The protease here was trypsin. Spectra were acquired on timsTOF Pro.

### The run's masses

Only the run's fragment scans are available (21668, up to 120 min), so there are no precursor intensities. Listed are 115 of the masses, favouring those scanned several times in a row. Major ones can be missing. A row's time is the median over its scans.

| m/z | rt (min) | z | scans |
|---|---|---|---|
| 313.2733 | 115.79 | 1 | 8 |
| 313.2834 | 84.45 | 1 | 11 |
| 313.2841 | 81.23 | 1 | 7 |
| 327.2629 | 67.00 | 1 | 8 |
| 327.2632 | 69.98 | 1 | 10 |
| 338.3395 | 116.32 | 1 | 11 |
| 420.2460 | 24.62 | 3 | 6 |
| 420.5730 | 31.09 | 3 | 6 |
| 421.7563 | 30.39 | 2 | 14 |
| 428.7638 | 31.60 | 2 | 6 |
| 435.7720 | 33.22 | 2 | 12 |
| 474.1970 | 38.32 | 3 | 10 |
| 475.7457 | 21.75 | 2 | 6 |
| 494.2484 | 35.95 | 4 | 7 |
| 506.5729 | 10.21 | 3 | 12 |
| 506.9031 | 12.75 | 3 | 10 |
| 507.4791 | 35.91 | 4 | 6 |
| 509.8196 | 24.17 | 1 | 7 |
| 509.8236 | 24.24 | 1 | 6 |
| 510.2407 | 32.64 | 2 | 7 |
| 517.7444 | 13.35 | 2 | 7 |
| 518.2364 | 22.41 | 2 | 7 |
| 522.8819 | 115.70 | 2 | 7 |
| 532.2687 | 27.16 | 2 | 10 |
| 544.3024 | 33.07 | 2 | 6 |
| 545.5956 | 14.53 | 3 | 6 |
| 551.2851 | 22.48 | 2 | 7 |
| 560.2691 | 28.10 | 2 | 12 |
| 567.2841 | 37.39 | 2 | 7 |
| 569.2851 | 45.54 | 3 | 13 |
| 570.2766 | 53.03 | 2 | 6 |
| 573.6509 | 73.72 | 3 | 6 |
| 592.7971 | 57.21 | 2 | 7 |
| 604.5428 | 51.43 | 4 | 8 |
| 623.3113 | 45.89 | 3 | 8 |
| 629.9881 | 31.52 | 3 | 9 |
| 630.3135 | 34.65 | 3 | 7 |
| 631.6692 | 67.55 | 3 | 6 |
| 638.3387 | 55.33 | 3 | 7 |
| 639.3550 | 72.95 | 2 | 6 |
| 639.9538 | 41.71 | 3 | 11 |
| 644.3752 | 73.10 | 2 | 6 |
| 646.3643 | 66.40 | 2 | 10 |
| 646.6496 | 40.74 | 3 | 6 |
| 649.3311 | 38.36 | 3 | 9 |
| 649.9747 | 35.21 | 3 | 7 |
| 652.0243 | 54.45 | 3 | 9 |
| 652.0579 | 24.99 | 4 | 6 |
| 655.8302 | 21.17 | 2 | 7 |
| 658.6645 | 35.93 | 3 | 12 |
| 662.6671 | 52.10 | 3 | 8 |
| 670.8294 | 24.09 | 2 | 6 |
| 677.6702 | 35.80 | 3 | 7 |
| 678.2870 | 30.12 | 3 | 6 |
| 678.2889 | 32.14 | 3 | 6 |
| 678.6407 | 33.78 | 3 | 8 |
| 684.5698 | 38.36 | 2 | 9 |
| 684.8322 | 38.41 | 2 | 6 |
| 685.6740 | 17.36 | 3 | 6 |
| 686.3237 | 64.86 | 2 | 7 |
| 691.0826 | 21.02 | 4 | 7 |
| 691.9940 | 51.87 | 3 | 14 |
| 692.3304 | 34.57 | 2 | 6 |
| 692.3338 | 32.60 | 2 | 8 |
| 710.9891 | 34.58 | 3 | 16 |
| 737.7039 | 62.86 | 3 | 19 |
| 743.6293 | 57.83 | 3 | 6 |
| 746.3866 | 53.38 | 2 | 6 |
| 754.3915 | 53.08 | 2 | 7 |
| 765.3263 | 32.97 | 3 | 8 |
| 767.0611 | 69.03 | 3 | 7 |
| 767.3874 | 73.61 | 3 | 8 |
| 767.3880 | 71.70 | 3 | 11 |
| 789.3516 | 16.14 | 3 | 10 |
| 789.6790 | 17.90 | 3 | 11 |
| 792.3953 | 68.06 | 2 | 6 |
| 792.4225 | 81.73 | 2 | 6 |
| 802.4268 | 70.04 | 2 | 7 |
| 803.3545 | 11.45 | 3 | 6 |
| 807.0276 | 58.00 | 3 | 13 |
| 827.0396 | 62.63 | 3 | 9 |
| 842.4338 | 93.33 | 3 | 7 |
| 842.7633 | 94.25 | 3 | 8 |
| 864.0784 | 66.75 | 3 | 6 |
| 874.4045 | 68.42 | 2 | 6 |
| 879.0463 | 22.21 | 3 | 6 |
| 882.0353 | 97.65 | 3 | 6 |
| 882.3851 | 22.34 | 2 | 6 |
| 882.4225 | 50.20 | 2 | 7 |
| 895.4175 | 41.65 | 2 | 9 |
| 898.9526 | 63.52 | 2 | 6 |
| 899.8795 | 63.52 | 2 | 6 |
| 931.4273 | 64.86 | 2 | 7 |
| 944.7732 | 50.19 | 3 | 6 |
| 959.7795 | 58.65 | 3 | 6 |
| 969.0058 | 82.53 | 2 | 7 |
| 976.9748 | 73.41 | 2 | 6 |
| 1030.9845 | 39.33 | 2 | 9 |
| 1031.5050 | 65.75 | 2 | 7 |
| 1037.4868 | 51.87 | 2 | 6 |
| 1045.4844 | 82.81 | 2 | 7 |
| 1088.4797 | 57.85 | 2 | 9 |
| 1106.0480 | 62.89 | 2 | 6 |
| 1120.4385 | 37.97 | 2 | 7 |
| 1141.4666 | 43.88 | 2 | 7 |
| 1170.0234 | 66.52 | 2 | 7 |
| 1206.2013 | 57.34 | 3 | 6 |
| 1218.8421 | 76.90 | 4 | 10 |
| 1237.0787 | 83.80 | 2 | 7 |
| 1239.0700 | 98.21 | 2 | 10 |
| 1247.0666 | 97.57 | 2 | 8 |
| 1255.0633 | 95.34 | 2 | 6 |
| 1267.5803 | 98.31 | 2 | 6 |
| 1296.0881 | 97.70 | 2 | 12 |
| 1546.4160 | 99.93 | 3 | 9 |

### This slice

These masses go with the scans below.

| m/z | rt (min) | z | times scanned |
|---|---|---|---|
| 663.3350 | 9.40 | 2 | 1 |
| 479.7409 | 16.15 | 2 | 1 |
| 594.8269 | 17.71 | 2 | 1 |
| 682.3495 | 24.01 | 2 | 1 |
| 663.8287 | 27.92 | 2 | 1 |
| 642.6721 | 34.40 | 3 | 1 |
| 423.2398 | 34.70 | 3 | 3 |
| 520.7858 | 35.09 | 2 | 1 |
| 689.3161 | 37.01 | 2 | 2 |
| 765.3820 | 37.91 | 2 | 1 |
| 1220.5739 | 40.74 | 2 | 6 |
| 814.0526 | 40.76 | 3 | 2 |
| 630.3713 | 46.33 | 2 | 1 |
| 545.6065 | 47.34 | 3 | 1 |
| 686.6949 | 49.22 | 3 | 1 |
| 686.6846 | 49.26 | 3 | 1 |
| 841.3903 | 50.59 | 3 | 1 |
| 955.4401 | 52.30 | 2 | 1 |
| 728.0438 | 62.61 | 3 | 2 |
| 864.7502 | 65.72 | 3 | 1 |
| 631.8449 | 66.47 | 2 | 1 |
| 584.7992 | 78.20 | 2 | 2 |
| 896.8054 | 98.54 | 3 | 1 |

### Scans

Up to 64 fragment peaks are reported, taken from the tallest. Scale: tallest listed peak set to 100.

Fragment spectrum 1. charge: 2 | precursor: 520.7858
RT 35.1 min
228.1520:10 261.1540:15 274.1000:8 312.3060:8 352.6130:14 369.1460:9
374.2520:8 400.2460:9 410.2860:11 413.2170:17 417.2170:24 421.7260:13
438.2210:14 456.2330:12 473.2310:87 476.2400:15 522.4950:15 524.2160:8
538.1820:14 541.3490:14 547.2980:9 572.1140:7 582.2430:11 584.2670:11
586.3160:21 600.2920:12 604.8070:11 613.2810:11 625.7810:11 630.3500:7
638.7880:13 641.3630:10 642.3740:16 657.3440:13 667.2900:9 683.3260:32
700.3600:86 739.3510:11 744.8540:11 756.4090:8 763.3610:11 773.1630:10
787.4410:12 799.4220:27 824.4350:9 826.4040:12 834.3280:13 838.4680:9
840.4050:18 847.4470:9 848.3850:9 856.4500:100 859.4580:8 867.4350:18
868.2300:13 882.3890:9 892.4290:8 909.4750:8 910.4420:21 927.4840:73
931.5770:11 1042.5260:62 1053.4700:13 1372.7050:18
Proposed peptide: IAGVNIPDNK
Match probability: 99%
Assigned peaks:
mz,ion
261.1540,y2
473.2310,y4
586.3160,y5
700.3600,y6
799.4220,y7
856.4500,y8
927.4840,y9
683.3260,y6-NH3
909.4750,y9-H2O

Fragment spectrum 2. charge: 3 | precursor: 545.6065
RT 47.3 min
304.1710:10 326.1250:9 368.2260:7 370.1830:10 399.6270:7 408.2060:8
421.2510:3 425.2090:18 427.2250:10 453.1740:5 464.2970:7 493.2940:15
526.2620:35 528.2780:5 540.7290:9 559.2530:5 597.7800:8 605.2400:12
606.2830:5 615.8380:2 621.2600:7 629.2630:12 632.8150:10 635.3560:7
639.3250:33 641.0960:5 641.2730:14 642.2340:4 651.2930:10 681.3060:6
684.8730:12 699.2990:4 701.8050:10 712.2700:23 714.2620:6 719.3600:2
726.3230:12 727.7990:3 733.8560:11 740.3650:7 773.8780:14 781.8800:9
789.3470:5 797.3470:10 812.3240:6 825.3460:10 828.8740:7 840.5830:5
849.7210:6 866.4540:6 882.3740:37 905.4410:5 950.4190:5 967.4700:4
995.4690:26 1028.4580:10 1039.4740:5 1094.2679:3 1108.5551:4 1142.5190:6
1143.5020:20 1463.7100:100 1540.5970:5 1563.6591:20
Proposed peptide: AVALHDC(+57.02)DILTYSR isolated at M+1
Match probability: 98%
Assigned peaks:
mz,ion
425.2090,y3
526.2620,y4
1142.5190,y9
1463.7100,y12
781.8800,y13++
882.3740,b8
995.4690,b9
1108.5551,b10
967.4700,a9

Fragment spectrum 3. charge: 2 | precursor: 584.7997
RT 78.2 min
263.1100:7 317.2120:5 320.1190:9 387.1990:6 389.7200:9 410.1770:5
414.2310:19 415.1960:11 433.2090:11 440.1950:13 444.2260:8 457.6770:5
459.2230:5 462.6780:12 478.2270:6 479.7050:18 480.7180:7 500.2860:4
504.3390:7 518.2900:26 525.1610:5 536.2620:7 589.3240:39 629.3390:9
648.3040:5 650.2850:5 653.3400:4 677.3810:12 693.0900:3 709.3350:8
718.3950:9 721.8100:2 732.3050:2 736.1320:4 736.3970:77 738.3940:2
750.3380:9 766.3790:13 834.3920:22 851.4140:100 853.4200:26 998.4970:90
Proposed peptide: GLFDFASNLGK
Match probability: 99%
Assigned peaks:
mz,ion
317.2120,y3
518.2900,y5
589.3240,y6
736.3970,y7
851.4140,y8
998.4970,y9
433.2090,b4
414.2310,y4-NH3
500.2860,y5-H2O
718.3950,y7-H2O
415.1960,b4-H2O
834.3920,b8-H2O

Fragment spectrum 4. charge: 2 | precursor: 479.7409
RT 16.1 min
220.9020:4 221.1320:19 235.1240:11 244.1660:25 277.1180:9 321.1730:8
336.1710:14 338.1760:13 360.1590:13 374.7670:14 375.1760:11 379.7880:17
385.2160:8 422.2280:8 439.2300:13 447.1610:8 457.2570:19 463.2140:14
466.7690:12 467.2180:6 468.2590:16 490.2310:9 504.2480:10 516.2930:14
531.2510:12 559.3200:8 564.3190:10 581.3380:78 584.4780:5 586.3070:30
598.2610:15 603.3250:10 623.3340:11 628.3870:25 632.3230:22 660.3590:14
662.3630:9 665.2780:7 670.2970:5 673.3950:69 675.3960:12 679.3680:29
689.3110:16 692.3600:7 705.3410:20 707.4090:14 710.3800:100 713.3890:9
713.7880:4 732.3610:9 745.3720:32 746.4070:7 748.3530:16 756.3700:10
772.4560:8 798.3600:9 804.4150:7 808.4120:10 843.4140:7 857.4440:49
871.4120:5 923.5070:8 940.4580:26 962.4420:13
Proposed peptide: TFELSHPK
Match probability: 90%
Assigned peaks:
mz,ion
244.1660,y2
468.2590,y4
581.3380,y5
710.3800,y6
857.4440,y7
564.3190,y5-NH3
692.3600,y6-H2O
360.1590,b3-H2O
221.1320,a2

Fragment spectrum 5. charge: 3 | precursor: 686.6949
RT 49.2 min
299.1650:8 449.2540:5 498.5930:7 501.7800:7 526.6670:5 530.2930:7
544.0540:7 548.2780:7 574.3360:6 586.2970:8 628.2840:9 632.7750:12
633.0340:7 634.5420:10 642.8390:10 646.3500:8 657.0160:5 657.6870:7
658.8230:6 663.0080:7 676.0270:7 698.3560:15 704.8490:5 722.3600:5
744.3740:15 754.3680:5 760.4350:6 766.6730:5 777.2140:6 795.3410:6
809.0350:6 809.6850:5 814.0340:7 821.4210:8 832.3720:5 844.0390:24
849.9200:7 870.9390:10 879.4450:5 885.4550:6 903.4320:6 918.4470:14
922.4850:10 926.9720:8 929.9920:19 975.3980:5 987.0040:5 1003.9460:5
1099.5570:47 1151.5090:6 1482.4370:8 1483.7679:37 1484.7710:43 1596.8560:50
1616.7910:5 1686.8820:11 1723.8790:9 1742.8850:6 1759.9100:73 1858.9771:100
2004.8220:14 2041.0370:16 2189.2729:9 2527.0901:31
Proposed peptide: AQVYLAQGKPEEGLAELNK
Match probability: 90%
Assigned peaks:
mz,ion
1099.5570,y10
642.8390,y12++
1483.7679,y14
1596.8560,y15
1759.9100,y16
1858.9771,y17
929.9920,y17++
646.3500,b6
1484.7710,b14
698.3560,y13-NH3++
1742.8850,y16-NH3

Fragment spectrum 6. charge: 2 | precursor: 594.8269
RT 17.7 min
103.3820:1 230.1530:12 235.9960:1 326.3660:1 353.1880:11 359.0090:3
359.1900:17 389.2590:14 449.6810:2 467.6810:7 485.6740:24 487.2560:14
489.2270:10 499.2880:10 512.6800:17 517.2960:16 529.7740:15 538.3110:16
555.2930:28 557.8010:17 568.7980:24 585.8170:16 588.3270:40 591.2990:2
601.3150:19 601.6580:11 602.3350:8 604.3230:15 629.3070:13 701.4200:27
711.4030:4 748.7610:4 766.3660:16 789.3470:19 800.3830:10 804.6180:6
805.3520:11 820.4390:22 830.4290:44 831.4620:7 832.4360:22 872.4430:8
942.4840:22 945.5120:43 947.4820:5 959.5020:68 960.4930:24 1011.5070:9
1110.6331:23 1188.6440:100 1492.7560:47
Proposed peptide: TKEELAEAGIK
Match probability: 99%
Assigned peaks:
mz,ion
517.2960,y5
588.3270,y6
701.4200,y7
959.5020,y9
230.1530,b2
359.1900,b3
601.3150,b5
872.4430,b8
499.2880,y5-H2O
942.4840,y9-NH3
585.8170,prec-H2O++
1188.6440,prec

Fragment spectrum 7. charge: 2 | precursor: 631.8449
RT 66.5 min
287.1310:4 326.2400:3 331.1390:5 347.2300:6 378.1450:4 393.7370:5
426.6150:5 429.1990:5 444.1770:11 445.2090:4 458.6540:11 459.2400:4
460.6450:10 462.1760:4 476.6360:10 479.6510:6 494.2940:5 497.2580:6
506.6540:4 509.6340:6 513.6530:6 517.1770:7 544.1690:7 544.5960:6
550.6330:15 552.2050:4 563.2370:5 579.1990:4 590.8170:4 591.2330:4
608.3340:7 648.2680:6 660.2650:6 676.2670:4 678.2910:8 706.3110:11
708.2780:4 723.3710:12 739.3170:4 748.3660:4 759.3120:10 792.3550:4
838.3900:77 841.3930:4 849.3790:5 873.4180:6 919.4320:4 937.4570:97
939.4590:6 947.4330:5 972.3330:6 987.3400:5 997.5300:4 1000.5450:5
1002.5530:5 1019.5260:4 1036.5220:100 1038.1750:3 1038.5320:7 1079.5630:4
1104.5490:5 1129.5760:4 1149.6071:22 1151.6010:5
Proposed peptide: ILVVDDNFSLK
Match probability: 99%
Assigned peaks:
mz,ion
347.2300,y3
494.2940,y4
608.3340,y5
723.3710,y6
838.3900,y7
937.4570,y8
1036.5220,y9
1149.6071,y10
326.2400,b3

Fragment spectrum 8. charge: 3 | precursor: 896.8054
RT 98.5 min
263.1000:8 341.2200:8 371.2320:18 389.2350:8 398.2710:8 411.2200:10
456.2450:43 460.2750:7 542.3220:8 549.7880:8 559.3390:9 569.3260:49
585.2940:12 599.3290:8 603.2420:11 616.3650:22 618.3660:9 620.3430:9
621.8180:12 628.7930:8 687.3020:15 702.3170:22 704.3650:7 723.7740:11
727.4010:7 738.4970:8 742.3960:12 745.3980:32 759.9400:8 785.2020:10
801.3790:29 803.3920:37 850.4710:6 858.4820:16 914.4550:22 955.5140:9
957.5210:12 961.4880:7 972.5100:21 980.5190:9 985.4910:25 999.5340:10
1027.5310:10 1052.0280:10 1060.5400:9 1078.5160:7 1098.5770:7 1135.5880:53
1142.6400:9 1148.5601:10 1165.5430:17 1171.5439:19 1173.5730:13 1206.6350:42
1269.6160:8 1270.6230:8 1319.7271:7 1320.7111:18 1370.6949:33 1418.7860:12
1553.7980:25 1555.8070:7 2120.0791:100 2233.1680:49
Proposed peptide: DGAVLLPM(+15.99)TAGEVVLAYNLEGVAELK
Match probability: 99%
Assigned peaks:
mz,ion
389.2350,y3
460.2750,y4
559.3390,y5
616.3650,y6
745.3980,y7
858.4820,y8
972.5100,y9
1135.5880,y10
1206.6350,y11
1319.7271,y12
1418.7860,y13
2120.0791,y20
1060.5400,y20++
2233.1680,y21
456.2450,b5
569.3260,b6
914.4550,b9
985.4910,b10
1171.5439,b12
1270.6230,b13
1553.7980,b16
371.2320,y3-H2O
542.3220,y5-NH3
599.3290,y6-NH3
727.4010,y7-H2O
955.5140,y9-NH3
1052.0280,y20-NH3++
603.2420,internal PM(+15.99)TAGE

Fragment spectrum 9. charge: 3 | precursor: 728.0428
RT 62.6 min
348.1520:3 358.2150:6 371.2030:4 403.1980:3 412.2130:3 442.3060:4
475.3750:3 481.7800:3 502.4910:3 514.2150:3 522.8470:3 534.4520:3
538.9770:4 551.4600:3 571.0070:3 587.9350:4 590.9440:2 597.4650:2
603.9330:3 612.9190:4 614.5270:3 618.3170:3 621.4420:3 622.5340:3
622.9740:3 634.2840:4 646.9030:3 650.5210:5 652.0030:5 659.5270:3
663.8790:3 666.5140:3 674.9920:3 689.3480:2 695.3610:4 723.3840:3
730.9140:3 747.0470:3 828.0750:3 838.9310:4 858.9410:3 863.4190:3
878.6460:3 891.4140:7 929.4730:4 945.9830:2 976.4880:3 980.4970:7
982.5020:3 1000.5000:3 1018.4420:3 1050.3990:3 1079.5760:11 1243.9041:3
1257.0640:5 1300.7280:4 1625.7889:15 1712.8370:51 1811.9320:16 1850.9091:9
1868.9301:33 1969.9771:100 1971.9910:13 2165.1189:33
Proposed peptide: VITGVSGGEFGVVGKVEAYDAK
Match probability: 90%
Assigned peaks:
mz,ion
980.4970,y9
1079.5760,y10
1625.7889,y16
1712.8370,y17
1811.9320,y18
1868.9301,y19
1969.9771,y20
1850.9091,y19-H2O
976.4880,y20-H2O++
929.4730,b10-H2O

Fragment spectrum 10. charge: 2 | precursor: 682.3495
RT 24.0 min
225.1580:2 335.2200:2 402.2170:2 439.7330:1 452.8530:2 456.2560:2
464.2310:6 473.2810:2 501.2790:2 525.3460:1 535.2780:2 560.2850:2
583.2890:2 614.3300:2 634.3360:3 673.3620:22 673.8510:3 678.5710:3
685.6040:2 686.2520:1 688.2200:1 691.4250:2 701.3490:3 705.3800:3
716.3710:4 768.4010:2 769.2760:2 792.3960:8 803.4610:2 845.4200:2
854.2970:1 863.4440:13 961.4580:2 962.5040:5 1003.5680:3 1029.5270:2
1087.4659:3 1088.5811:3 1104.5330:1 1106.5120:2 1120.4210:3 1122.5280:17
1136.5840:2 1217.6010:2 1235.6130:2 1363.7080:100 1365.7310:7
Proposed peptide: KLC(+57.02)VASGIAESTK
Match probability: 90%
Assigned peaks:
mz,ion
464.2310,y4
535.2780,y5
705.3800,y7
792.3960,y8
863.4440,y9
962.5040,y10
1122.5280,y11
1235.6130,y12
402.2170,b3
501.2790,b4
716.3710,b7
1029.5270,b10
1217.6010,b12
845.4200,y9-H2O
1104.5330,y11-H2O
225.1580,b2-NH3
673.3620,prec-H2O++
673.8510,prec-NH3++
1363.7080,prec

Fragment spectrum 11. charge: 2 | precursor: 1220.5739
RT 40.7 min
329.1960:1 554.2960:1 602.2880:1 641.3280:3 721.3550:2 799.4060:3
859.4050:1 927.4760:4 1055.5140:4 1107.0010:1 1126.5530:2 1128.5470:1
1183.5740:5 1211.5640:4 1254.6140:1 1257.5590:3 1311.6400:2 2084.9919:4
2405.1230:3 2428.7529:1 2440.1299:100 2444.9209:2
Proposed peptide: VQQTYTSSFSGAGAGAGAGTSGPAGPR
Match probability: 99%
Assigned peaks:
mz,ion
329.1960,y3
554.2960,y6
641.3280,y7
799.4060,y9
927.4760,y11
1055.5140,y13
1126.5530,y14
1183.5740,y15
1254.6140,y16
1311.6400,y17
2084.9919,y24
1107.0010,y25++
721.3550,b6
1257.5590,b12
602.2880,b5-H2O
1211.5640,prec-H2O++
2440.1299,prec

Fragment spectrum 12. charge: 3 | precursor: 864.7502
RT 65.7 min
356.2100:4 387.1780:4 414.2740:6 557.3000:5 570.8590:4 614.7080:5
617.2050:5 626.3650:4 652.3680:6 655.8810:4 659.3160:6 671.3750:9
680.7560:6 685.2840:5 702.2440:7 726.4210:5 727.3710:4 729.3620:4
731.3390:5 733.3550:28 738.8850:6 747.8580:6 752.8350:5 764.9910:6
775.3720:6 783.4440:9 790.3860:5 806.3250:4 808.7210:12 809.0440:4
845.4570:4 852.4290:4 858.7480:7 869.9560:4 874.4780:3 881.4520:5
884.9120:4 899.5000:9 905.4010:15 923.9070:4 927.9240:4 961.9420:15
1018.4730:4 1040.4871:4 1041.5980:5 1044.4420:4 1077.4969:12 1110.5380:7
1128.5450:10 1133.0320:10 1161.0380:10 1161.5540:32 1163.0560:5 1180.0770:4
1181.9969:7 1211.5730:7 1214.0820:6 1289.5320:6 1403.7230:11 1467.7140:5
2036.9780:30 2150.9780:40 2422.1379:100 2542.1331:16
Proposed peptide: AVTGIDILDNDPRM(+15.99)SDNPSAAIYK
Match probability: 90%
Assigned peaks:
mz,ion
652.3680,y6
733.3550,y13++
905.4010,y16++
961.9420,y17++
1018.4730,y18++
2150.9780,y19
1161.0380,y21++
2422.1379,y22
1211.5730,y22++
557.3000,b6
783.4440,b8
845.4570,y8-H2O
1110.5380,b11-NH3
1133.0320,b22-H2O++
858.7480,prec-H2O+++

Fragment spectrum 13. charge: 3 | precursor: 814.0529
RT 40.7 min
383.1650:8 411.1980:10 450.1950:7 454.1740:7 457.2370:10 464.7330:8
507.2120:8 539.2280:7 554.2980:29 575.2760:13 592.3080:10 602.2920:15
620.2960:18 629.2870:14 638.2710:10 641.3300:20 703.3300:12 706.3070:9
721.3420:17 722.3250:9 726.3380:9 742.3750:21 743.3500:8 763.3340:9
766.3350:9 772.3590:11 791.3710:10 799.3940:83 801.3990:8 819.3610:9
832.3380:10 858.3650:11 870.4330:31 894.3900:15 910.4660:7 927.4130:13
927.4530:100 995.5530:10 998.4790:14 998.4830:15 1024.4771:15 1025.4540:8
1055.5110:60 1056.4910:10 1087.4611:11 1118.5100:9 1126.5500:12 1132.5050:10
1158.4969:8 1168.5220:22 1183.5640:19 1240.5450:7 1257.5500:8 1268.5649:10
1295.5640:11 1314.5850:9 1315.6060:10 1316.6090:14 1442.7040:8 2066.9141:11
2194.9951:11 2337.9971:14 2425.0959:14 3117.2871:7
The same neutral mass as scan 11, in a different charge state and at about the same time. Shared peaks include scan 11's b6, b12, y6, y7, y9, y13, y14 and y15.
Proposed peptide: VQQTYTSSFSGAGAGAGAGTSGPAGPR
Match probability: 99%
Assigned peaks:
mz,ion
554.2980,y6
641.3300,y7
742.3750,y8
799.3940,y9
870.4330,y10
927.4530,y11
998.4830,y12
1055.5110,y13
1126.5500,y14
1183.5640,y15
457.2370,b4
620.2960,b5
721.3420,b6
1257.5500,b12
1314.5850,b13
2066.9141,y24-H2O
2194.9951,y25-H2O
602.2920,b5-H2O
703.3300,b6-H2O
1025.4540,b9-NH3
1168.5220,b11-H2O
1240.5450,b12-NH3

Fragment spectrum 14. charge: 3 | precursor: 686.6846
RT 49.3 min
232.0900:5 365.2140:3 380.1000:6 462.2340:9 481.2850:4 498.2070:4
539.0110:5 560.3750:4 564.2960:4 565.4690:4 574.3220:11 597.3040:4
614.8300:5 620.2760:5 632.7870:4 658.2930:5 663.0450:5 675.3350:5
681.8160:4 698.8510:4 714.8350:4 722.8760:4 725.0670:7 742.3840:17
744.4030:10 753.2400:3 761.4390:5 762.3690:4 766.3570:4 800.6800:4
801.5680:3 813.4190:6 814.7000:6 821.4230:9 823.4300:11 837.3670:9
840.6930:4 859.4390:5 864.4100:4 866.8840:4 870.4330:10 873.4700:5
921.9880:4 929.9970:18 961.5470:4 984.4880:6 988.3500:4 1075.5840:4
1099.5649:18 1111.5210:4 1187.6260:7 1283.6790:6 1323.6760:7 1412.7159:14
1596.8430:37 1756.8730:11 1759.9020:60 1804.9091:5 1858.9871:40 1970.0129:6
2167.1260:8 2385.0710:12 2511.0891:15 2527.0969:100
Same precursor as scan 5 and at about the same time. Recurring here: scan 5's y10, y15, y16, y17 and y17++.
Proposed peptide: AQVYLAQGKPEEGLAELNK
Match probability: 90%
Assigned peaks:
mz,ion
574.3220,y5
873.4700,y8
1099.5649,y10
1412.7159,y13
742.3840,y14++
1596.8430,y15
1759.9020,y16
1858.9871,y17
929.9970,y17++
462.2340,b4
984.4880,y9-H2O
1970.0129,y18-NH3
813.4190,b8-H2O

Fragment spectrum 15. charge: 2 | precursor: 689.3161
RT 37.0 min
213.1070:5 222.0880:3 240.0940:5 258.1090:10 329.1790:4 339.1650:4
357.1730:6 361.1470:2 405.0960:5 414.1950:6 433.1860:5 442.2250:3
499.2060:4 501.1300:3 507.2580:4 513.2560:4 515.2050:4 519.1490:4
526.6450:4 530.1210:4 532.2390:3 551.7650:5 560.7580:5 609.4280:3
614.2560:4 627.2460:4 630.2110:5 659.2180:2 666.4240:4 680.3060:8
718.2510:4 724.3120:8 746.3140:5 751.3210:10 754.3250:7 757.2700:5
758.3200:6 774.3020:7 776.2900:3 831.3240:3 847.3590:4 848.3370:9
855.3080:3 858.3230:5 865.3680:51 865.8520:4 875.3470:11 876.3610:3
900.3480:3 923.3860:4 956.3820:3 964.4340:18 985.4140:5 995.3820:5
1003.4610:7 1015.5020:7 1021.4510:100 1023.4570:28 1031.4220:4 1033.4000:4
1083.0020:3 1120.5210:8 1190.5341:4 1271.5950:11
Proposed peptide: unidentified

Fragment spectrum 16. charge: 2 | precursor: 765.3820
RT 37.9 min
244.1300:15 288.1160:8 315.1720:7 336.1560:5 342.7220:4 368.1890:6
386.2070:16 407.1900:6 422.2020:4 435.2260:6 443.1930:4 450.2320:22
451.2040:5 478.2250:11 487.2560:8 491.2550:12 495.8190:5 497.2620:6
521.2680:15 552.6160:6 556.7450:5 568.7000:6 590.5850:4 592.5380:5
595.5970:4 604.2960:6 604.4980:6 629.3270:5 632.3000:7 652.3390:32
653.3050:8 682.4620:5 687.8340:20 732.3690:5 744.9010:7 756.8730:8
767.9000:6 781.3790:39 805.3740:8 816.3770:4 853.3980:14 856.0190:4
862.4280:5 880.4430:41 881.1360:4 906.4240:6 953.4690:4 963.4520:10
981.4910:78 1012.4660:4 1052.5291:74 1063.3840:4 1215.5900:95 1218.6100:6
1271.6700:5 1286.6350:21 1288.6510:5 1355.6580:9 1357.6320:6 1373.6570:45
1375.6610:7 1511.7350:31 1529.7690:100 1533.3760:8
Proposed peptide: GVSAYATVEFDSRK
Match probability: 99%
Assigned peaks:
mz,ion
652.3390,y5
781.3790,y6
880.4430,y7
981.4910,y8
491.2550,y8++
1052.5291,y9
1215.5900,y10
1286.6350,y11
1373.6570,y12
244.1300,b3
478.2250,b5
487.2560,y4-H2O
862.4280,y7-H2O
1355.6580,y12-H2O
632.3000,b7-H2O
450.2320,a5
756.8730,prec-NH3++
336.1560,internal YAT
407.1900,internal AYAT

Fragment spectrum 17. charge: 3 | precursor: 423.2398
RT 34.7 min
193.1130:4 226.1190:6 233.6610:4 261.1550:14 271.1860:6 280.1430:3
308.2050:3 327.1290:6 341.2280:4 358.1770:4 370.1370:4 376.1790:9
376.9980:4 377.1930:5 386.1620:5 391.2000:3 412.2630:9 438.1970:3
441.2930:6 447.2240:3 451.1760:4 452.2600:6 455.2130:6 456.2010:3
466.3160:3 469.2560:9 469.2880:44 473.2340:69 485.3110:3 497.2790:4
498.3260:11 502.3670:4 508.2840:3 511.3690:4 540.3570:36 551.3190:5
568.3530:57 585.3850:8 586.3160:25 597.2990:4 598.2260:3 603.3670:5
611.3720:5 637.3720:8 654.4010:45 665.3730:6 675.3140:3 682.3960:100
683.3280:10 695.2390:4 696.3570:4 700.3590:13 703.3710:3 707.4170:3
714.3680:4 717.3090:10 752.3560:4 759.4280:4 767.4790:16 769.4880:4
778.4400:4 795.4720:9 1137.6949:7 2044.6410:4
Compared with scan 1, this peptide measures about 227.14 Da heavier. The peaks in common include scan 1's y2, y4, y5 and y6.
Proposed peptide: ARIAGVNIPDNK
Match probability: 99%
Assigned peaks:
mz,ion
261.1550,y2
376.1790,y3
473.2340,y4
586.3160,y5
700.3590,y6
341.2280,b3
412.2630,b4
469.2880,b5
568.3530,b6
682.3960,b7
795.4720,b8
456.2010,y4-NH3
683.3280,y6-NH3
452.2600,b5-NH3
551.3190,b6-NH3
665.3730,b7-NH3
441.2930,a5
540.3570,a6
654.4010,a7
327.1290,internal PDN

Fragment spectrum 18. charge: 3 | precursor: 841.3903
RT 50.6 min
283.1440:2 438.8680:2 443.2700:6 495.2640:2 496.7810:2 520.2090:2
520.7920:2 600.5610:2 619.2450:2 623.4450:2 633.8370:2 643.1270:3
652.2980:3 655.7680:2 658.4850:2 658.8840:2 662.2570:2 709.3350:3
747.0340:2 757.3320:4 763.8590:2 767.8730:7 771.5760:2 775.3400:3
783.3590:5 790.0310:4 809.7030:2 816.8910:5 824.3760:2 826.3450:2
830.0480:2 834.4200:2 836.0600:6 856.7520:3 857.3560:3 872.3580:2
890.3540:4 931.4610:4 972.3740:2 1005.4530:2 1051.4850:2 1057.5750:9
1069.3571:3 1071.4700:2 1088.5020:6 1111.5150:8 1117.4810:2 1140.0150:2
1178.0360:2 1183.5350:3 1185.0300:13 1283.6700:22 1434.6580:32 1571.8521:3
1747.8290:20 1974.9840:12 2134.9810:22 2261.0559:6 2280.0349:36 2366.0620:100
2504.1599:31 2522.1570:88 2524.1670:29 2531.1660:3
Proposed peptide: GVSGSC(+57.02)NIDVVC(+47.98)PEGDGRRDIIR
Match probability: 90%
Assigned peaks:
mz,ion
443.2700,y7++
1057.5750,y9
1283.6700,y11
1434.6580,y12
816.8910,y14++
1747.8290,y15
1974.9840,y17
2134.9810,y18
1111.5150,y19++
1140.0150,y20++
2366.0620,y21
1183.5350,y21++
662.2570,b7
775.3400,b8
890.3540,b9
1088.5020,b11
520.7920,y9-NH3++
633.8370,y11-NH3++
709.3350,y12-NH3++
2261.0559,y20-H2O
283.1440,b4-H2O
757.3320,b8-H2O
872.3580,b9-H2O
1071.4700,b11-NH3
2522.1570,prec

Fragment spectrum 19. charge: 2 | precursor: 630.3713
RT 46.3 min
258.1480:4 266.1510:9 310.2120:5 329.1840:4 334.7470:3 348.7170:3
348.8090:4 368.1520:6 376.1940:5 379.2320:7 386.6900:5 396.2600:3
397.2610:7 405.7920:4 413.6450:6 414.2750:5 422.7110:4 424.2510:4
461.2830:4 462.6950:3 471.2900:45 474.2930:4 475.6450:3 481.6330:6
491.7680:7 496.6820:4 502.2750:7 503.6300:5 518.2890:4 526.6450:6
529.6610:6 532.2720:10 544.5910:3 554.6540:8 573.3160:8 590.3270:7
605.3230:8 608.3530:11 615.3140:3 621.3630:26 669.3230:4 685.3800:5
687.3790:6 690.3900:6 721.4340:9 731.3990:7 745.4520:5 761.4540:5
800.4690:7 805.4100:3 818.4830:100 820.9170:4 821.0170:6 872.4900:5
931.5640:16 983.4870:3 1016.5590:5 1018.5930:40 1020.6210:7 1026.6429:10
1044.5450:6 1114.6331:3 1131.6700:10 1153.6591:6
Proposed peptide: AGISIPLHPGAVK
Match probability: 99%
Assigned peaks:
mz,ion
471.2900,y5
608.3530,y6
721.4340,y7
818.4830,y8
931.5640,y9
1018.5930,y10
1131.6700,y11
329.1840,b4
1114.6331,y11-NH3
424.2510,b5-H2O
621.3630,prec-H2O++
461.2830,internal IPLH
502.2750,internal PLHPG

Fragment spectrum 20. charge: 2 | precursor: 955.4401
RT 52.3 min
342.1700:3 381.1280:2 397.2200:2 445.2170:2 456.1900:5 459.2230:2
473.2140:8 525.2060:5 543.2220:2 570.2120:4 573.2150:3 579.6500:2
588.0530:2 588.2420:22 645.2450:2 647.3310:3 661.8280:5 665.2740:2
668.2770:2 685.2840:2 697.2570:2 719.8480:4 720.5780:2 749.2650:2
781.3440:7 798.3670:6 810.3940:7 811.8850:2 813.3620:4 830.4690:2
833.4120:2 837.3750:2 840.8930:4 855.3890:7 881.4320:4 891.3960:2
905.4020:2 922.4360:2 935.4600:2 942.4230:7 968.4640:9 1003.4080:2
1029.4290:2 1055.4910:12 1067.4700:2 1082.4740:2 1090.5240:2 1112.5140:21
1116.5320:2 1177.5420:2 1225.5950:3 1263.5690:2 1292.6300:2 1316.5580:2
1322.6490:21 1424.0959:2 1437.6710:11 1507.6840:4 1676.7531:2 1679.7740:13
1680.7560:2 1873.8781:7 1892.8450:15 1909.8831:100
Proposed peptide: MVGNADPIGSSAYNDALSK
Match probability: 99%
Assigned peaks:
mz,ion
647.3310,y6
810.3940,y7
881.4320,y8
968.4640,y9
1055.4910,y10
1112.5140,y11
1225.5950,y12
1322.6490,y13
661.8280,y13++
1437.6710,y14
811.8850,y16++
1679.7740,y17
473.2140,b5
588.2420,b6
685.2840,b7
798.3670,b8
855.3890,b9
942.4230,b10
1263.5690,b13
1676.7531,b17
456.1900,b5-NH3
668.2770,b7-NH3
781.3440,b8-NH3
837.3750,b9-H2O
1082.4740,b12-H2O
445.2170,a5
1909.8831,prec

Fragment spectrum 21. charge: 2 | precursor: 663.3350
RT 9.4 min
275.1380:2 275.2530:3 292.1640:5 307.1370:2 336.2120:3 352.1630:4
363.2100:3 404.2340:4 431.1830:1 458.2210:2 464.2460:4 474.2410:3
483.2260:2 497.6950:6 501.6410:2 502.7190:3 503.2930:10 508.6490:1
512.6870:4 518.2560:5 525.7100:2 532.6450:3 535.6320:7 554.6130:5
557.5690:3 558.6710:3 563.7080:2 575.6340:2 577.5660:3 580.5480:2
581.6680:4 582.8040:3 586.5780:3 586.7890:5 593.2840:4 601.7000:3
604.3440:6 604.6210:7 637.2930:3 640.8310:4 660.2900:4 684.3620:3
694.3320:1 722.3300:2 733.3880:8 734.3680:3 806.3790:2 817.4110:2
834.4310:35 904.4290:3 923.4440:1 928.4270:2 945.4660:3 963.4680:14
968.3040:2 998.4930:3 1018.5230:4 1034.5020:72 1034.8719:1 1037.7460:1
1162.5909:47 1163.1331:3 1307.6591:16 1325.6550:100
Proposed peptide: YKAETETVQTR
Match probability: 99%
Assigned peaks:
mz,ion
503.2930,y4
604.3440,y5
733.3880,y6
834.4310,y7
963.4680,y8
1034.5020,y9
1162.5909,y10
292.1640,b2
593.2840,b5
722.3300,b6
817.4110,y7-NH3
945.4660,y8-H2O
275.1380,b2-NH3
474.2410,b4-H2O
904.4290,b8-H2O
694.3320,a6
1325.6550,prec
458.2210,internal ETVQ

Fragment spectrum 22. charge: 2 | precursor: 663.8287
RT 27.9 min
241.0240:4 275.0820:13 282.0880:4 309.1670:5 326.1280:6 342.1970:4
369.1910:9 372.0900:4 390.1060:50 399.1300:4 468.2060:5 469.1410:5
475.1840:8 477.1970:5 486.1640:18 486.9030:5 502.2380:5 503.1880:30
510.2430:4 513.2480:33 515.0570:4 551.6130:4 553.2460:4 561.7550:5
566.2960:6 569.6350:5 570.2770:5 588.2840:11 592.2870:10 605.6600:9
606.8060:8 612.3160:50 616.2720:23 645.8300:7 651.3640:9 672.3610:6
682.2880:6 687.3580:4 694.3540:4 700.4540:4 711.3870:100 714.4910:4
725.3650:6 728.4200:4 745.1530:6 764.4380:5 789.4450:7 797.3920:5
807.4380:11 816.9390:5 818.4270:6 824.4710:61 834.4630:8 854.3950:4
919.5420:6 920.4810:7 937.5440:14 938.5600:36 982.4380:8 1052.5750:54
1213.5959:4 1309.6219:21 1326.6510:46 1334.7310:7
Proposed peptide: NC(+57.02)DLIVVGSHGR
Match probability: 99%
Assigned peaks:
mz,ion
513.2480,y5
612.3160,y6
711.3870,y7
824.4710,y8
937.5440,y9
1052.5750,y10
606.8060,y11++
275.0820,b2
390.1060,b3
503.1880,b4
616.2720,b5
694.3540,y7-NH3
807.4380,y8-NH3
919.5420,y9-H2O
372.0900,b3-H2O
486.1640,b4-NH3
854.3950,b8-NH3
1326.6510,prec
342.1970,internal DLI

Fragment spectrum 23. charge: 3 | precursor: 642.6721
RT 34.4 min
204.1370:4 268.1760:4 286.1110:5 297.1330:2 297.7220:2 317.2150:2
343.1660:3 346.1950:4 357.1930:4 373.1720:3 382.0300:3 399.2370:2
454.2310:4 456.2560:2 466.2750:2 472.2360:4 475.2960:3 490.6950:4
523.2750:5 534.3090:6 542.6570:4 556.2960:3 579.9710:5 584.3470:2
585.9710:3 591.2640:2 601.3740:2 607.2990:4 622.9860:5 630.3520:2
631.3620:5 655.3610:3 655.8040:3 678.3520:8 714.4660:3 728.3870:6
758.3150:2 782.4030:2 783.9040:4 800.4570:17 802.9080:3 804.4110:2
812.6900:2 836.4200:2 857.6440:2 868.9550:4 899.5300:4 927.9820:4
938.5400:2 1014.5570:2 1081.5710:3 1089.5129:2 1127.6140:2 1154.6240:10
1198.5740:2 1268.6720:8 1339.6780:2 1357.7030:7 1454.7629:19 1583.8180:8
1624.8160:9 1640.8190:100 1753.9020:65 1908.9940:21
Proposed peptide: ATLGEVSNSEHSLRQLGK
Match probability: 99%
Assigned peaks:
mz,ion
204.1370,y2
317.2150,y3
601.3740,y5
714.4660,y6
938.5400,y8
534.3090,y9++
1154.6240,y10
1268.6720,y11
678.3520,y12++
1454.7629,y13
1583.8180,y14
1640.8190,y15
1753.9020,y16
927.9820,y17++
472.2360,b5
584.3470,y5-NH3
783.9040,y14-NH3++
868.9550,y16-NH3++
454.2310,b5-H2O
373.1720,internal GEVS

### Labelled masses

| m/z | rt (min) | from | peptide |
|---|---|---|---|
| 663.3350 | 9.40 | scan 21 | YKAETETVQTR |
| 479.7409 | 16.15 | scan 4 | TFELSHPK |
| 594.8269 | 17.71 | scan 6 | TKEELAEAGIK |
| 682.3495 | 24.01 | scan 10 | KLC(+57.02)VASGIAESTK |
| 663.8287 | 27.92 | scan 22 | NC(+57.02)DLIVVGSHGR |
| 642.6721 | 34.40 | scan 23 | ATLGEVSNSEHSLRQLGK |
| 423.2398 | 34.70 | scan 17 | ARIAGVNIPDNK |
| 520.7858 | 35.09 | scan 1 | IAGVNIPDNK |
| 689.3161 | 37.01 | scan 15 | unknown |
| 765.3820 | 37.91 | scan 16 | GVSAYATVEFDSRK |
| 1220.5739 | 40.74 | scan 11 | VQQTYTSSFSGAGAGAGAGTSGPAGPR |
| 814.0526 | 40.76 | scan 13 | VQQTYTSSFSGAGAGAGAGTSGPAGPR |
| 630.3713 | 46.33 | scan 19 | AGISIPLHPGAVK |
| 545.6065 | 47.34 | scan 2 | AVALHDC(+57.02)DILTYSR isolated at M+1 |
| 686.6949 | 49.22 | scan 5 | AQVYLAQGKPEEGLAELNK |
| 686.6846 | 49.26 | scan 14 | AQVYLAQGKPEEGLAELNK |
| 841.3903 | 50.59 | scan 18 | GVSGSC(+57.02)NIDVVC(+47.98)PEGDGRRDIIR |
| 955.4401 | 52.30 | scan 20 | MVGNADPIGSSAYNDALSK |
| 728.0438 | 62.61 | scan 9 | VITGVSGGEFGVVGKVEAYDAK |
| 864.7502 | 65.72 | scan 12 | AVTGIDILDNDPRM(+15.99)SDNPSAAIYK |
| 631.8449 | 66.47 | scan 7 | ILVVDDNFSLK |
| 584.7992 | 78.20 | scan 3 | GLFDFASNLGK |
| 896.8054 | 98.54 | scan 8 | DGAVLLPM(+15.99)TAGEVVLAYNLEGVAELK |